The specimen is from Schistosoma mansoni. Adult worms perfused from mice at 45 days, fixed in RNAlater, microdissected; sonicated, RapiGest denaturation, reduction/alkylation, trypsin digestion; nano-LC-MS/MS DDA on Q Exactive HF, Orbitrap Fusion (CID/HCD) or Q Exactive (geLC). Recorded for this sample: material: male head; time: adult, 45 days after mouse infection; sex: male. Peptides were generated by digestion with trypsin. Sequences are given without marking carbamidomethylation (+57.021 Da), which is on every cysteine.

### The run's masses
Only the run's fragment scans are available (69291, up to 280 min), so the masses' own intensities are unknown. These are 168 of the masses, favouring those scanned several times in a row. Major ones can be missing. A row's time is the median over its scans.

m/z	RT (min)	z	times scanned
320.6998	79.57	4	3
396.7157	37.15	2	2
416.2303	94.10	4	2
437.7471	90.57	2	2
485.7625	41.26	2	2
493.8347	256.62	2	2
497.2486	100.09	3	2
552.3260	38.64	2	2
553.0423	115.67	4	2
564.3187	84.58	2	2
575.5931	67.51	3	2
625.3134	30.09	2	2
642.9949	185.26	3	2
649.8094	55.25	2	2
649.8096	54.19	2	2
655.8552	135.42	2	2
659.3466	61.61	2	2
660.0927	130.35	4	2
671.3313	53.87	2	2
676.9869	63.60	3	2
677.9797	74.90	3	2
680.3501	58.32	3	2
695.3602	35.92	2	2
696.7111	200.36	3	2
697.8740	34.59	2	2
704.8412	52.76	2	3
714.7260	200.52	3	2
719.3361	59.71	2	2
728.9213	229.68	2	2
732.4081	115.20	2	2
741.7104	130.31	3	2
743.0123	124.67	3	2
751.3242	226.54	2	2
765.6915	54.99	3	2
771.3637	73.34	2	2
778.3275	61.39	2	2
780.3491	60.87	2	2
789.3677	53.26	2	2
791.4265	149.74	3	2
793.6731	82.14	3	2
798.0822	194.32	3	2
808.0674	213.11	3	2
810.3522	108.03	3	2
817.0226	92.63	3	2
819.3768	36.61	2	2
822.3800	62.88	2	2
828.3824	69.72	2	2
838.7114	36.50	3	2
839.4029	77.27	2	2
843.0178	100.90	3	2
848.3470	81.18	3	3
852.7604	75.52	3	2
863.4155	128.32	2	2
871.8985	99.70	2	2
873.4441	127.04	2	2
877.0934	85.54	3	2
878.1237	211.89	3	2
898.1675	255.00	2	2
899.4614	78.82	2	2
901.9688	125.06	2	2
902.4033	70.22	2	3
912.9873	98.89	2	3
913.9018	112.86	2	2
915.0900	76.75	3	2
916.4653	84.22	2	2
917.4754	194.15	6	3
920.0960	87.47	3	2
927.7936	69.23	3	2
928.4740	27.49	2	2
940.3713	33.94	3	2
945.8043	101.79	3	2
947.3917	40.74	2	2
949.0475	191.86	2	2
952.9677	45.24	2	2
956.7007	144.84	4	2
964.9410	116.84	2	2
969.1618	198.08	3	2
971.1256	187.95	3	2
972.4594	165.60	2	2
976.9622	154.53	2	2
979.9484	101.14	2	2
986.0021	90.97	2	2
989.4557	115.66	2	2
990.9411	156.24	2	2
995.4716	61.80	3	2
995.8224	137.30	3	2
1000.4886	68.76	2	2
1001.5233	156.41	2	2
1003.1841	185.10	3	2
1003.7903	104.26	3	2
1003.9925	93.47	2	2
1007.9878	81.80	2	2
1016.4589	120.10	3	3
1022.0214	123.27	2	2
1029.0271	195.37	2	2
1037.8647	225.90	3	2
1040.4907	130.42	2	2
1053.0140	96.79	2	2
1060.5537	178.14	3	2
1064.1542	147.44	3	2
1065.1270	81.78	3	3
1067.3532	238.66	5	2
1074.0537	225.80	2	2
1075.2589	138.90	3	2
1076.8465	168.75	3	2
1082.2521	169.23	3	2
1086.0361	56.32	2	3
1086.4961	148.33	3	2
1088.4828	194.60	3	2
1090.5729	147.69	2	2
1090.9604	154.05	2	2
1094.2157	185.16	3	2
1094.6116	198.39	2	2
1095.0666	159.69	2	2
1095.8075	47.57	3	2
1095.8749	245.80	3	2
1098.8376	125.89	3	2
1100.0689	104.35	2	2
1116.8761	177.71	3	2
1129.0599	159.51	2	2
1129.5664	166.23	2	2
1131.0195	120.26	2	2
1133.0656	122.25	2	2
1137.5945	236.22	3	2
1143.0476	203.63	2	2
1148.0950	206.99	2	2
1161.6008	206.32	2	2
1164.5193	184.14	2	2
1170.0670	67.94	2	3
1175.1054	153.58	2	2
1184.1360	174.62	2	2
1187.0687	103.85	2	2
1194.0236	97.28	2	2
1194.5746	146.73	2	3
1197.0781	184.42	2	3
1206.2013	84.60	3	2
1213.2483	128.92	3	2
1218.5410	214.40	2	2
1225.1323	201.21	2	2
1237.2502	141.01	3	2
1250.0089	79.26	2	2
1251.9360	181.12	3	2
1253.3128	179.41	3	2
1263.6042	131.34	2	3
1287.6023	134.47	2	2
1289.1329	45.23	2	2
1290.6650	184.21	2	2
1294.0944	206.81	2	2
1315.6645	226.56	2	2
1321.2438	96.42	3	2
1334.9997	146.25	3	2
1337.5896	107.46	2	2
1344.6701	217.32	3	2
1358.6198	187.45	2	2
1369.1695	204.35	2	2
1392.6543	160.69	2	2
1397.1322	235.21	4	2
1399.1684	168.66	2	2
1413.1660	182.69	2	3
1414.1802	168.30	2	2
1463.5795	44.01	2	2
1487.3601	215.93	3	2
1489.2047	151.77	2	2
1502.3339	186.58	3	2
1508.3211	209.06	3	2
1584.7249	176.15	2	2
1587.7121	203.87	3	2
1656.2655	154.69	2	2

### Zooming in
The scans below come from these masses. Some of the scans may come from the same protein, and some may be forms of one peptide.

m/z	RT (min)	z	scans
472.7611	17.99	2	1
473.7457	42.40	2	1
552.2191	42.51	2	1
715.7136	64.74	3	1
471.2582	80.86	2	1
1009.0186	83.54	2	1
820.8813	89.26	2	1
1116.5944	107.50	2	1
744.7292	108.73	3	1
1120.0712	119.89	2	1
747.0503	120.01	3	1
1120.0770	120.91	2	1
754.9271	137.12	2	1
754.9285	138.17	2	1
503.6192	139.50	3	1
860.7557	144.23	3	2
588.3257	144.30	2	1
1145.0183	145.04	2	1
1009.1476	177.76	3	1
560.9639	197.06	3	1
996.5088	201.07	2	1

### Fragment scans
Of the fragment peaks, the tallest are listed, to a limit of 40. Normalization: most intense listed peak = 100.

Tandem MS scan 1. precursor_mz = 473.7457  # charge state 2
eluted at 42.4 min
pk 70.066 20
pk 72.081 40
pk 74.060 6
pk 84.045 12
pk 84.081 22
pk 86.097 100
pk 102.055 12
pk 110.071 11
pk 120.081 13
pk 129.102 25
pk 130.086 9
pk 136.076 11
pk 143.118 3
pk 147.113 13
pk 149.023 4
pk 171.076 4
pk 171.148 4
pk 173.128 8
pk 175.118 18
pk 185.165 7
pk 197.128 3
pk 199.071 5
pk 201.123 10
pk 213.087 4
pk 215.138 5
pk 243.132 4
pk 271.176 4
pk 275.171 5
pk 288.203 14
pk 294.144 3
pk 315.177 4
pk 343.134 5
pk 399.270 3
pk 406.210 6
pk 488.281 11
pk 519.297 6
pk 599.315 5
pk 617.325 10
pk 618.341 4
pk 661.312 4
Candidate: ESIEAEIR
Estimated probability: 99%
Marked peaks: y1 175.118; y2 288.203; y4 488.281; y5 617.325; y2-NH3 271.176; y5-H2O 599.315; b2-H2O 199.071; a1 102.055; Imm-E-H2O 84.045; Imm-L/I 86.097

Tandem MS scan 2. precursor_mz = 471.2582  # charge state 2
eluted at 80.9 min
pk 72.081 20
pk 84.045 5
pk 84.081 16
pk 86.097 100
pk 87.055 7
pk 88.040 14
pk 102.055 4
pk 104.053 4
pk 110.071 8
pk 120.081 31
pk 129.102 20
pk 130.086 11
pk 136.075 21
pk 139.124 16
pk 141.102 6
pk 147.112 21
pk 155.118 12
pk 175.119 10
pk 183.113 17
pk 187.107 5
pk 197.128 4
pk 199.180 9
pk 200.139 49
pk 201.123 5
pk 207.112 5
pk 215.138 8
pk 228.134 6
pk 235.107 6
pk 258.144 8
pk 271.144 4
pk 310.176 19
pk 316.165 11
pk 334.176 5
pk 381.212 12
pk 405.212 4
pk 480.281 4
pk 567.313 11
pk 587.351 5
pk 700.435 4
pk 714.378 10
Candidate: NLFSVAYK
Estimated probability: 99%
Marked peaks: y1 147.112; y2 310.176; y3 381.212; y4 480.281; y5 567.313; y6 714.378; b2 228.134; y1-H2O 129.102; y1-NH3 130.086; a1 87.055; a2 200.139; internal-SV 187.107; internal-FS-CO 207.112; internal-FS 235.107; internal-SVA 258.144; internal-FSV-H2O 316.165; internal-FSV 334.176; internal-FSVA 405.212; Imm-V 72.081; Imm-K-NH3 84.081; Imm-L/I 86.097; Imm-F 120.081; Imm-Y 136.075

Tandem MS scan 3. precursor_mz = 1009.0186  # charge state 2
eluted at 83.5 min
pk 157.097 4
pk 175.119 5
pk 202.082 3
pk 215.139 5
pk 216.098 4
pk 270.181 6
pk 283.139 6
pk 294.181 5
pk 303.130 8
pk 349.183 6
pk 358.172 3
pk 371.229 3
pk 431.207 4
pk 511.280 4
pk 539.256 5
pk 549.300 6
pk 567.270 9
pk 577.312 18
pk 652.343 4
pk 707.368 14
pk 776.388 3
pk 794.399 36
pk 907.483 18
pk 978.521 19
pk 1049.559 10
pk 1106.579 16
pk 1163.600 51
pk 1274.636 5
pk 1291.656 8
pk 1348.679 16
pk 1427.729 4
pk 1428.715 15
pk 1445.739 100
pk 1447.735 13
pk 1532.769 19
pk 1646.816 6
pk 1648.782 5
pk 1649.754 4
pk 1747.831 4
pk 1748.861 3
Candidate: GVLTNSPGQGGAAISGTSLSSR
Estimated probability: 99%
Marked peaks: y1 175.119; y3 349.183; y5 549.300; y7 707.368; y8 794.399; y9 907.483; y10 978.521; y11 1049.559; y12 1106.579; y13 1163.600; y14 1291.656; y15 1348.679; y16 1445.739; y17 1532.769; y18 1646.816; b2 157.097; b3 270.181; b4 371.229; y8-H2O 776.388; y14-NH3 1274.636; y16-H2O 1427.729; y16-NH3 1428.715; internal-NS 202.082; internal-LT 215.139; internal-TN 216.098; internal-PGQ 283.139; internal-TNS 303.130

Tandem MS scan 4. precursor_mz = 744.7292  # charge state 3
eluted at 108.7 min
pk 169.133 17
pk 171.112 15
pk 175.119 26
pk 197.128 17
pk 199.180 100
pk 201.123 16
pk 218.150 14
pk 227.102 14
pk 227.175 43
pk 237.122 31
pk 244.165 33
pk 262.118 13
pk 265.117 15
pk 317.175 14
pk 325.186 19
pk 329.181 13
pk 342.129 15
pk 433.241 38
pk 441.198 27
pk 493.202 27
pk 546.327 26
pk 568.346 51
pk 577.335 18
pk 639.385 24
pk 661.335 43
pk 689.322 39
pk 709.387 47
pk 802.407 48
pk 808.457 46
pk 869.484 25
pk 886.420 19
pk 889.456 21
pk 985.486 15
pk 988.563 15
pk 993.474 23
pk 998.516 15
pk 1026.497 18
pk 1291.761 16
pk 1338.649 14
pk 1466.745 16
Candidate: LIVDEPVKDDNSVVYLSQAK
Estimated probability: 90%
Marked peaks: y2 218.150; y4 433.241; y5 546.327; y6 709.387; y7 808.457; y12 1338.649; y13 1466.745; b2 227.175; y2-NH3 201.123; y3-NH3 329.181; a2 199.180; internal-DEP 342.129; internal-VDEP 441.198

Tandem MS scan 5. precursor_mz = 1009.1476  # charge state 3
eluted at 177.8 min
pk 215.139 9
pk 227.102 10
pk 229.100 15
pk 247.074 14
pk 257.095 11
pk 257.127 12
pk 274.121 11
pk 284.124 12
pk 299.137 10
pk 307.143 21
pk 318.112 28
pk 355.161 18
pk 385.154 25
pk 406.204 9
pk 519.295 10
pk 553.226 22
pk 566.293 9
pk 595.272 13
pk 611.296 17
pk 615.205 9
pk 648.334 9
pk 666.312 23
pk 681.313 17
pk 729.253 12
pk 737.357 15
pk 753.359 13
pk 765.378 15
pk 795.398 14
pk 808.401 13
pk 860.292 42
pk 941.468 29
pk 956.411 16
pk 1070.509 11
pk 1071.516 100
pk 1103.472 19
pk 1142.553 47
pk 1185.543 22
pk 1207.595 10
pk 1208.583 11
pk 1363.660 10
Candidate: unknown

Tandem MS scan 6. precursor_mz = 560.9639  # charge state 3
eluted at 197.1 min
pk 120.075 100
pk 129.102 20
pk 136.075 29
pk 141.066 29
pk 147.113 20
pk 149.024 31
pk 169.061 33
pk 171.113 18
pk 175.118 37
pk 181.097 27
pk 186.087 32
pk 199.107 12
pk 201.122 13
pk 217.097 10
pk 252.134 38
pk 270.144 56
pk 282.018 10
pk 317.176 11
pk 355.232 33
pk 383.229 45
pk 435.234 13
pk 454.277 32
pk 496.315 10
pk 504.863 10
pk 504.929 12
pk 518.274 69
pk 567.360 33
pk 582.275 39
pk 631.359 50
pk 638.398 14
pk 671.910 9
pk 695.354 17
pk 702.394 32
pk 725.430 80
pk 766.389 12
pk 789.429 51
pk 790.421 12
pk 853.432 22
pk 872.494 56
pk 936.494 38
Candidate: ANPTALLFSAIM(ox)M(ox)LR
Estimated probability: 99%
Marked peaks: y1 175.118; y3 435.234; y4 582.275; y5 695.354; y6 766.389; y7 853.432; b2 186.087; y4-CH4SO 518.274; y5-CH4SO 631.359; y6-CH4SO 702.394; y7-CH4SO 789.429; y8-CH4SO 936.494; b2-NH3 169.061

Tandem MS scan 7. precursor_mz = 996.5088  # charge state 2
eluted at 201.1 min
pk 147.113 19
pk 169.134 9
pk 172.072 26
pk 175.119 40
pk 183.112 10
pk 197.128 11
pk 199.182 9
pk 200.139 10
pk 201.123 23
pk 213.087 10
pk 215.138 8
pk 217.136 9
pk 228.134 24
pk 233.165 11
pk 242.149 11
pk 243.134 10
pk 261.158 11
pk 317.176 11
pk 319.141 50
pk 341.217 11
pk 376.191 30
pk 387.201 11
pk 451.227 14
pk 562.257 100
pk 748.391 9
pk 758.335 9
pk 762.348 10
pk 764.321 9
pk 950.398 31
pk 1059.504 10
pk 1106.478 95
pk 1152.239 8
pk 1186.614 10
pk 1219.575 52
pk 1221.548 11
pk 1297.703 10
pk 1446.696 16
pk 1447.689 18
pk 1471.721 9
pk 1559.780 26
Candidate: not identified

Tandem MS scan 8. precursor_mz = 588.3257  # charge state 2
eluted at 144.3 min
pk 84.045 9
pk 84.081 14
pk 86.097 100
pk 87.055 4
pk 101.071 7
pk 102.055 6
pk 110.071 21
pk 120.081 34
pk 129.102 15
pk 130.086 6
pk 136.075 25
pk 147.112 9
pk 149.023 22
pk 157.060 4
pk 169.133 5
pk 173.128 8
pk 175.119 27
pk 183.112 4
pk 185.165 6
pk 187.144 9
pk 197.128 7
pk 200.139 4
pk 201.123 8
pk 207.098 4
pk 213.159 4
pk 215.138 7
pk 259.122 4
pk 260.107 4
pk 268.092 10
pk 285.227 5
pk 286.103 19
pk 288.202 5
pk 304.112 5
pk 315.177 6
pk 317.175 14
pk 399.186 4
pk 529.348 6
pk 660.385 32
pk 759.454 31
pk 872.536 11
Candidate: DSTLVMQLLR
Estimated probability: 99%
Marked peaks: y1 175.119; y2 288.202; y4 529.348; y5 660.385; y6 759.454; y7 872.536; b3 304.112; b3-H2O 286.103; b4-H2O 399.186; internal-LV-CO 185.165; internal-TL-CO 187.144; internal-TL-H2O 197.128; internal-LV 213.159; internal-TL 215.138; internal-MQ 260.107; Imm-Q-NH3 84.045; Imm-L/I 86.097; Imm-Q 101.071

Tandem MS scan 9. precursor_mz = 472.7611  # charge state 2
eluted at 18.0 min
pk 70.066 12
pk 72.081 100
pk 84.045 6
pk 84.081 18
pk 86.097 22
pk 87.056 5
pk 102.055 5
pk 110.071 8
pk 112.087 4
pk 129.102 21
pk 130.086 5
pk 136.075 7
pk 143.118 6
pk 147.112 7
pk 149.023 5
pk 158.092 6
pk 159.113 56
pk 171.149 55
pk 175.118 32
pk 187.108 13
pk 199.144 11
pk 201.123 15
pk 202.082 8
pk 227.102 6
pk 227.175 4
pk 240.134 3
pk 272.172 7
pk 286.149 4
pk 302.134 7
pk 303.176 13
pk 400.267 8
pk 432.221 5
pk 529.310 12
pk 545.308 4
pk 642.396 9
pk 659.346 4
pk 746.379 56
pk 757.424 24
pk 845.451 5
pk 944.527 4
Candidate: VVSNIEQR
Estimated probability: 99%
Marked peaks: y1 175.118; y2 303.176; y3 432.221; y4 545.308; y5 659.346; y6 746.379; y7 845.451; b2 199.144; y1-NH3 158.092; y2-NH3 286.149; a2 171.149; internal-VS-CO 159.113; internal-VS 187.108; internal-SN 202.082; Imm-V 72.081; Imm-E-H2O 84.045; Imm-L/I 86.097; Imm-N 87.056; Imm-E 102.055; Imm-R-NH3 112.087

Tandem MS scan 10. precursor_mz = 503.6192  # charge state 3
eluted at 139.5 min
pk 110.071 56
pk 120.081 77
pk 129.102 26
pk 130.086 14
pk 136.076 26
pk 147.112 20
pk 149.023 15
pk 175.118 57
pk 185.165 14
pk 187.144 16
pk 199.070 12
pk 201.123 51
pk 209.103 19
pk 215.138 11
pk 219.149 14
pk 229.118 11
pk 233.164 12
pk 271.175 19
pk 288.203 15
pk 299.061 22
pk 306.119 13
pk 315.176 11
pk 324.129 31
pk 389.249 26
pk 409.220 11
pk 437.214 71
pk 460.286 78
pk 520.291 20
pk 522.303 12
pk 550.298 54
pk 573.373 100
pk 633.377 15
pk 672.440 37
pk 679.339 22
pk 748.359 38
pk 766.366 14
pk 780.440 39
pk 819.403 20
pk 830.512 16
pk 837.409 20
Candidate: HADLIESAVLATIR
Estimated probability: 99%
Marked peaks: y1 175.118; y2 288.203; y3 389.249; y4 460.286; y5 573.373; y6 672.440; y8 830.512; b2 209.103; b3 324.129; b4 437.214; b5 550.298; b6 679.339; b7 766.366; b8 837.409; y2-NH3 271.175; b3-H2O 306.119; b7-H2O 748.359; b8-H2O 819.403; a4 409.220; a5 522.303; internal-TI-CO 187.144; internal-DL-CO 201.123; internal-TI 215.138; internal-DL 229.118; Imm-H 110.071

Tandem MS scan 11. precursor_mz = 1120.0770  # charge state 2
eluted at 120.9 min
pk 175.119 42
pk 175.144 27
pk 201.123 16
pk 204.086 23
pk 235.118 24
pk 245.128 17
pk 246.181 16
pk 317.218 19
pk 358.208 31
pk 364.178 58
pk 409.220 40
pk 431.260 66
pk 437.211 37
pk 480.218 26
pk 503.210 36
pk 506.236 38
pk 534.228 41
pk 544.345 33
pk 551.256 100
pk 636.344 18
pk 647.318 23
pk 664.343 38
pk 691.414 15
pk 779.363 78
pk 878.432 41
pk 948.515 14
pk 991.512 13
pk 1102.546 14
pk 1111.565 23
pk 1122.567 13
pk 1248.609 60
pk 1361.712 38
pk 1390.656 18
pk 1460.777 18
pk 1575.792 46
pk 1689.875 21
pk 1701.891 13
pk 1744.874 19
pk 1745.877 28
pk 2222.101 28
Candidate: THIGERSPIENADQLQRFK
Estimated probability: 90%
Marked peaks: y5 691.414; y10 1248.609; y11 1361.712; y14 1701.891; b4 409.220; b8 878.432; b9 991.512; b10-H2O 1102.546; precursor-NH3++ 1111.565

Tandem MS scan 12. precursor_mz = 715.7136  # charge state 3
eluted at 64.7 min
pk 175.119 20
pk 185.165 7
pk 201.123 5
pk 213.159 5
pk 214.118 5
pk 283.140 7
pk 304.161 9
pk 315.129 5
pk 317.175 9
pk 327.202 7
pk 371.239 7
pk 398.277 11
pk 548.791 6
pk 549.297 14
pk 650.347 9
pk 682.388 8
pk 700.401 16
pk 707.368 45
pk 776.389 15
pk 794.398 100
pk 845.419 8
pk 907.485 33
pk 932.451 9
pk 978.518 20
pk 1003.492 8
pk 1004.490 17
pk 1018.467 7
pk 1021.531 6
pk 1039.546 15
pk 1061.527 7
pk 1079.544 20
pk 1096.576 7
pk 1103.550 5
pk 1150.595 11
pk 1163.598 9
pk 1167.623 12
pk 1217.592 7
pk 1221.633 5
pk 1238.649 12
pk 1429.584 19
Relative to scan 3, this peptide measures about 128.10 Da heavier. Recurring here: that scan's y1, y5, y7, y8, y9, y10 and y13. Shifted by that mass: scan 3's b3 to 398.277 (b4 here).
Candidate: KGVLTNSPGQGGAAISGTSLSSR
Estimated probability: 99%
Marked peaks: y1 175.119; y5 549.297; y6 650.347; y7 707.368; y8 794.398; y9 907.485; y10 978.518; y13 1163.598; b4 398.277; b7 700.401; b11 1039.546; b12 1096.576; b12++ 548.791; b13 1167.623; b14 1238.649; y8-H2O 776.389; b7-H2O 682.388; b11-H2O 1021.531; b12-NH3 1079.544; b13-NH3 1150.595; b14-NH3 1221.633; internal-VL-CO 185.165; internal-IS 201.123; internal-VL 213.159; internal-PGQ 283.140

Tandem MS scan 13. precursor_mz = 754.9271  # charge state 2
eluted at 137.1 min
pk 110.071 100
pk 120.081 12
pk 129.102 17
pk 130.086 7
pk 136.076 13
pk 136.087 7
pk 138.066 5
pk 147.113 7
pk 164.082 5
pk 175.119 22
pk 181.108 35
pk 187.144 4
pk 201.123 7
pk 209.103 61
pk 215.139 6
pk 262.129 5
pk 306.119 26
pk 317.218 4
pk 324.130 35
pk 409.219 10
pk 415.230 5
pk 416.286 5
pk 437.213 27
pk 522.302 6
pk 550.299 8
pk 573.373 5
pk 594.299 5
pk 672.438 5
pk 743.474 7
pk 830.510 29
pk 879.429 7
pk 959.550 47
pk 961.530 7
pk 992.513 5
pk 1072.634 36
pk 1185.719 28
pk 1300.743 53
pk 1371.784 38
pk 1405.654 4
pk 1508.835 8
The same neutral mass as scan 10, at another charge, but 2 min earlier. Recurring here: that scan's b2, b3, b4, b5, y1, y5, y6 and y8.
Candidate: HADLIESAVLATIR
Estimated probability: 99%
Marked peaks: y1 175.119; y5 573.373; y6 672.438; y7 743.474; y8 830.510; y9 959.550; y10 1072.634; y11 1185.719; y12 1300.743; y13 1371.784; b2 209.103; b3 324.130; b4 437.213; b5 550.299; b3-H2O 306.119; a2 181.108; a4 409.219; a5 522.302; precursor 1508.835; internal-TI-CO 187.144; internal-TI 215.139; Imm-H 110.071

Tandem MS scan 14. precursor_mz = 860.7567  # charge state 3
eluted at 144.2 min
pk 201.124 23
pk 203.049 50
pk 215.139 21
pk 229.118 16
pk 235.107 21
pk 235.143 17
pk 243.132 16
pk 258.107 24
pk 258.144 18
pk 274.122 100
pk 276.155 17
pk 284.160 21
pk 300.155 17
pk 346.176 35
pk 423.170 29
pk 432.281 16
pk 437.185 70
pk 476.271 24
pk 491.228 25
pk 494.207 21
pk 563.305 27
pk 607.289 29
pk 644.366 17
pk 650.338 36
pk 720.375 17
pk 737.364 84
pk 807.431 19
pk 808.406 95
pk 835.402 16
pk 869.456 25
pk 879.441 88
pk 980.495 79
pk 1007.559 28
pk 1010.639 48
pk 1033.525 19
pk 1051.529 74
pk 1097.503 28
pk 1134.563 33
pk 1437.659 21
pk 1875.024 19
Candidate: (ac)-CDDSWLNESSIKDKDSLITLAK
Estimated probability: 60%
Alternatives: CGDPFQLNEKVVQTKDSSYHVK with an M+1 precursor - 10%
Marked peaks under the best match: y4 432.281; y17 1875.024; b1 203.049; y2-NH3 201.124

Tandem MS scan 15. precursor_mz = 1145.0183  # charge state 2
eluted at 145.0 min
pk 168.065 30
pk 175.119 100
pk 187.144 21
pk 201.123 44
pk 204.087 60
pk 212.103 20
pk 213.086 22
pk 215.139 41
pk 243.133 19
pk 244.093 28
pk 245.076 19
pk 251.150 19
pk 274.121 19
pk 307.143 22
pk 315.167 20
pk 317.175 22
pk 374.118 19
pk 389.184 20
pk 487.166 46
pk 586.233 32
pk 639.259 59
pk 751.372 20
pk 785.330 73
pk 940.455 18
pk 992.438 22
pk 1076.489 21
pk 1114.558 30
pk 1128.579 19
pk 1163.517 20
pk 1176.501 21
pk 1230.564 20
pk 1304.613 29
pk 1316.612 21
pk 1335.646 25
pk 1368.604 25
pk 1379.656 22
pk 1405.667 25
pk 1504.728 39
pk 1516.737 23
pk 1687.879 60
Candidate: unknown

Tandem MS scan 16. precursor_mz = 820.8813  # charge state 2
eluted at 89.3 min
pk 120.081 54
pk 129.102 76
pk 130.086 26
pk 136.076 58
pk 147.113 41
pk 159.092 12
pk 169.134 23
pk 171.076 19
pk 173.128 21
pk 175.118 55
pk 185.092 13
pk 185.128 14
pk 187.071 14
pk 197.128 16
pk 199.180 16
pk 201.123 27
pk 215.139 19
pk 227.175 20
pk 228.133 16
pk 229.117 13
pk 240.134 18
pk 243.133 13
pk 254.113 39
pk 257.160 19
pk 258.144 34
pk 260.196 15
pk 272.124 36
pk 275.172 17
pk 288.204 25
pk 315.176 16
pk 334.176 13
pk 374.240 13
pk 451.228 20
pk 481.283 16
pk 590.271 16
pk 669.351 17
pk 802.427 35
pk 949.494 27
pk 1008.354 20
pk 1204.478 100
Candidate: EGGGNNYFGEELVQK
Estimated probability: 90%
Marked peaks: y1 147.113; y2 275.172; y3 374.240; y7 802.427; y8 949.494; b2 187.071; y1-H2O 129.102; y1-NH3 130.086; y2-H2O 257.160; y2-NH3 258.144; b10-NH3 1008.354; Imm-F 120.081; Imm-Y 136.076

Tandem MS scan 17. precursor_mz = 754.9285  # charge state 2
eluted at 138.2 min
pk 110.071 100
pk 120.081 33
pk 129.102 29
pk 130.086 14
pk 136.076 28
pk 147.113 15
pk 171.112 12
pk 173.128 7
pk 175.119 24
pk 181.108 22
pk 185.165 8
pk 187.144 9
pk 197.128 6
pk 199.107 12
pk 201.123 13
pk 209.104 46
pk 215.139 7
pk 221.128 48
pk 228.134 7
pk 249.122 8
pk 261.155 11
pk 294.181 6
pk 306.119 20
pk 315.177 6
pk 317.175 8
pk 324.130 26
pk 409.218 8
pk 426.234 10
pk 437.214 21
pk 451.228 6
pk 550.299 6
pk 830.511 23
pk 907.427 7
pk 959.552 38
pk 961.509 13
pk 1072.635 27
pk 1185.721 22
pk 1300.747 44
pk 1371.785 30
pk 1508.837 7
The same precursor as scan 13. The peaks in common include scan 13's b5, y1, y8, y9, y10, y11, y12 and y13.
Candidate: HADLIESAVLATIR
Estimated probability: 99%
Marked peaks: y1 175.119; y8 830.511; y9 959.552; y10 1072.635; y11 1185.721; y12 1300.747; y13 1371.785; b2 209.104; b3 324.130; b4 437.214; b5 550.299; b3-H2O 306.119; a2 181.108; a4 409.218; precursor 1508.837; internal-AV 171.112; internal-TI-CO 187.144; internal-TI-H2O 197.128; internal-TI 215.139; Imm-H 110.071

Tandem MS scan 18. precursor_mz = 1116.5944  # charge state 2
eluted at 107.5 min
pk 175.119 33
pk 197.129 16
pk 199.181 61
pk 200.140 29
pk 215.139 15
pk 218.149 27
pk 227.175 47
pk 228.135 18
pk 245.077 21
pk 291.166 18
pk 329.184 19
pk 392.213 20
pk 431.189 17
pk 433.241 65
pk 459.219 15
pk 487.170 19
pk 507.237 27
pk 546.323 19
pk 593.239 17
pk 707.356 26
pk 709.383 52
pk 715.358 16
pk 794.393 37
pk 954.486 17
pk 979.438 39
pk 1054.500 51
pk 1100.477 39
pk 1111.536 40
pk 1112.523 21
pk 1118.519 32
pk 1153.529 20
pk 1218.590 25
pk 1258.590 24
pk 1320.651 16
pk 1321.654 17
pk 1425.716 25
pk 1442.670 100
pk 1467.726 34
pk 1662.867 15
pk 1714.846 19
The same neutral mass as scan 4, in a different charge state. Recurring here: that scan's b2, y2, y4, y5 and y6.
Candidate: LIVDEPVKDDNSVVYLSQAK
Estimated probability: 90%
Marked peaks: y2 218.149; y4 433.241; y5 546.323; y6 709.383; y15 1662.867; b2 227.175; y2-H2O 200.140; y3-NH3 329.184; y12-H2O 1320.651; a2 199.181; y12-H2O M+1 1321.654

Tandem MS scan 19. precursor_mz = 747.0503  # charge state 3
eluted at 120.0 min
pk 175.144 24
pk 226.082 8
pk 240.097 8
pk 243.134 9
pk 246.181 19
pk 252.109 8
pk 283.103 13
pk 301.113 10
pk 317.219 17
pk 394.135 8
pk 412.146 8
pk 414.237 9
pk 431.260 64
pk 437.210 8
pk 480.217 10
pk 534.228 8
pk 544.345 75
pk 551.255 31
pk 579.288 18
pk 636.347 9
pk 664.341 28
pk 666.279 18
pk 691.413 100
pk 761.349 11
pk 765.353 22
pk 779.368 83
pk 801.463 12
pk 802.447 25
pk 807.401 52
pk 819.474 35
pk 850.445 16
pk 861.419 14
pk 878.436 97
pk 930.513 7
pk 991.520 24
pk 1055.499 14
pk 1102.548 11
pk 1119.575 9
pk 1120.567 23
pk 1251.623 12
The same neutral mass as scan 11, in a different charge state. Recurring here: that scan's b8, b9 and y5.
Candidate: THIGERSPIENADQLQRFK
Estimated probability: 90%
Marked peaks: y5 691.413; y6 819.474; y9 1119.575; b8 878.436; b9 991.520; b10 1120.567; y6-NH3 802.447; b10-H2O 1102.548; a8 850.445; internal-NAD 301.113; internal-HIGE 437.210

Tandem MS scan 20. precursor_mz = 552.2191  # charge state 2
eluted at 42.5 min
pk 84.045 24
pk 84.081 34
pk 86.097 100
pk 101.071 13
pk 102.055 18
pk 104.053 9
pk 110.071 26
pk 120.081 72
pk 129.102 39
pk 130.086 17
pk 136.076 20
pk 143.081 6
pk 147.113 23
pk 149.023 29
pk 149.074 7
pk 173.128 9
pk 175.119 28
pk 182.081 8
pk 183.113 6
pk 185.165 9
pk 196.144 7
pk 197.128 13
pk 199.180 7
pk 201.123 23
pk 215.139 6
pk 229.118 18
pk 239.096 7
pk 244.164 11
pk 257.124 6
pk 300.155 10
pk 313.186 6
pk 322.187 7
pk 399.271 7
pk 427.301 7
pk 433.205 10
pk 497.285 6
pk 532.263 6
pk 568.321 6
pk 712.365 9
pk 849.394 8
Candidate: FNDM(ox)ACAMK
Estimated probability: 45%
Alternatives: FNDMACAM(ox)K - 15%
Marked peaks under the best match: y1 147.113; y1-H2O 129.102; y1-NH3 130.086; Imm-K-NH3 84.081; Imm-M 104.053; Imm-F 120.081

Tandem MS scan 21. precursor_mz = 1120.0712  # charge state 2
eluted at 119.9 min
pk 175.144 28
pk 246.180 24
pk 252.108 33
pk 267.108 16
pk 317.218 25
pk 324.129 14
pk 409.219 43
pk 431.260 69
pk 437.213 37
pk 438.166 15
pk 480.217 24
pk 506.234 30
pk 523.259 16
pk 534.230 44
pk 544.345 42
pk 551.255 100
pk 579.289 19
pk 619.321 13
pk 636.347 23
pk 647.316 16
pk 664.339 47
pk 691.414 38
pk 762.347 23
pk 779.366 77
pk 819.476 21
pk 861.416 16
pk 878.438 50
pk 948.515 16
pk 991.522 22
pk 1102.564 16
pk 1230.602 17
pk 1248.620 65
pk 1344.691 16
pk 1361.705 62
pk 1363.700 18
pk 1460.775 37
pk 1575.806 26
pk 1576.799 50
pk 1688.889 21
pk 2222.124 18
The same neutral mass as scan 19, in a different charge state and at about the same time. The peaks in common include scan 19's b8, b9, y5 and y6.
Candidate: THIGERSPIENADQLQRFK
Estimated probability: 90%
Marked peaks: y5 691.414; y6 819.476; y10 1248.620; y11 1361.705; b4 409.219; b8 878.438; b9 991.522; y10-H2O 1230.602; b8-NH3 861.416; internal-HIGE 437.213

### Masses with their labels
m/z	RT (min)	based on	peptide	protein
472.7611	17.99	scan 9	VVSNIEQR	14-3-3 protein, putative (G4LWW0)
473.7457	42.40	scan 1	ESIEAEIR	vesicle-fusing ATPase (G4M0P7)
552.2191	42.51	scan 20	FNDM(ox)ACAMK (only a guess)	14-3-3 protein, putative (G4LWW0), if the peptide is right
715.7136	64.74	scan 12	KGVLTNSPGQGGAAISGTSLSSR	Histone H2A (G4VN61)
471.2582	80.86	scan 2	NLFSVAYK	14-3-3 protein, putative (G4LWW0)
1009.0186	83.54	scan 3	GVLTNSPGQGGAAISGTSLSSR	Histone H2A (G4VN61)
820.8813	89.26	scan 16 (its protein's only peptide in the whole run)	EGGGNNYFGEELVQK	Glutathione synthetase (A0A3Q0KUJ8) (rests on one peptide)
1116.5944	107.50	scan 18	LIVDEPVKDDNSVVYLSQAK	vesicle-fusing ATPase (G4M0P7)
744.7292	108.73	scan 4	LIVDEPVKDDNSVVYLSQAK	vesicle-fusing ATPase (G4M0P7)
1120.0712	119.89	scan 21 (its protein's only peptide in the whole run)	THIGERSPIENADQLQRFK	Coiled-coil domain-containing protein (A0A5K4FFF3) (rests on one peptide)
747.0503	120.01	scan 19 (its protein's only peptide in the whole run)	THIGERSPIENADQLQRFK	Coiled-coil domain-containing protein (A0A5K4FFF3) (rests on one peptide)
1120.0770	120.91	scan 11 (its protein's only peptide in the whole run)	THIGERSPIENADQLQRFK	Coiled-coil domain-containing protein (A0A5K4FFF3) (rests on one peptide)
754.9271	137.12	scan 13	HADLIESAVLATIR	Isocitrate dehydrogenase [NAD] subunit, mitochondrial (A0A3Q0KUU4)
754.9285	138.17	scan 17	HADLIESAVLATIR	Isocitrate dehydrogenase [NAD] subunit, mitochondrial (A0A3Q0KUU4)
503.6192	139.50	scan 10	HADLIESAVLATIR	Isocitrate dehydrogenase [NAD] subunit, mitochondrial (A0A3Q0KUU4)
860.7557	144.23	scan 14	(ac)-CDDSWLNESSIKDKDSLITLAK (uncertain)	14-3-3 protein, putative (G4LWW0), if the peptide is right
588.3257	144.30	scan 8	DSTLVMQLLR	14-3-3 protein, putative (G4LWW0)
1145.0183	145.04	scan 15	no label	-
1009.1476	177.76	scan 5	no label	-
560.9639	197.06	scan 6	ANPTALLFSAIM(ox)M(ox)LR	Isocitrate dehydrogenase [NAD] subunit, mitochondrial (A0A3Q0KUU4)
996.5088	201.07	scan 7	no label	-

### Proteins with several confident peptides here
- Scans 1, 4 and 18: 2 peptides of vesicle-fusing ATPase (G4M0P7). These scans cover residues 23-42 and 698-705 of its 803 residues.
- Scans 2, 8 and 9: 3 peptides of 14-3-3 protein, putative (G4LWW0). These scans cover residues 54-61, 73-80 and 223-232 of its 246 residues. Scans 14 and 20 may belong here too.
- Scans 3 and 12: 2 peptides of Histone H2A (G4VN61). These scans cover residues 120-142 of its 156 residues.
- Scans 6, 10, 13 and 17: 2 peptides of Isocitrate dehydrogenase [NAD] subunit, mitochondrial (A0A3Q0KUU4). These scans cover residues 293-307 and 314-327 of its 360 residues.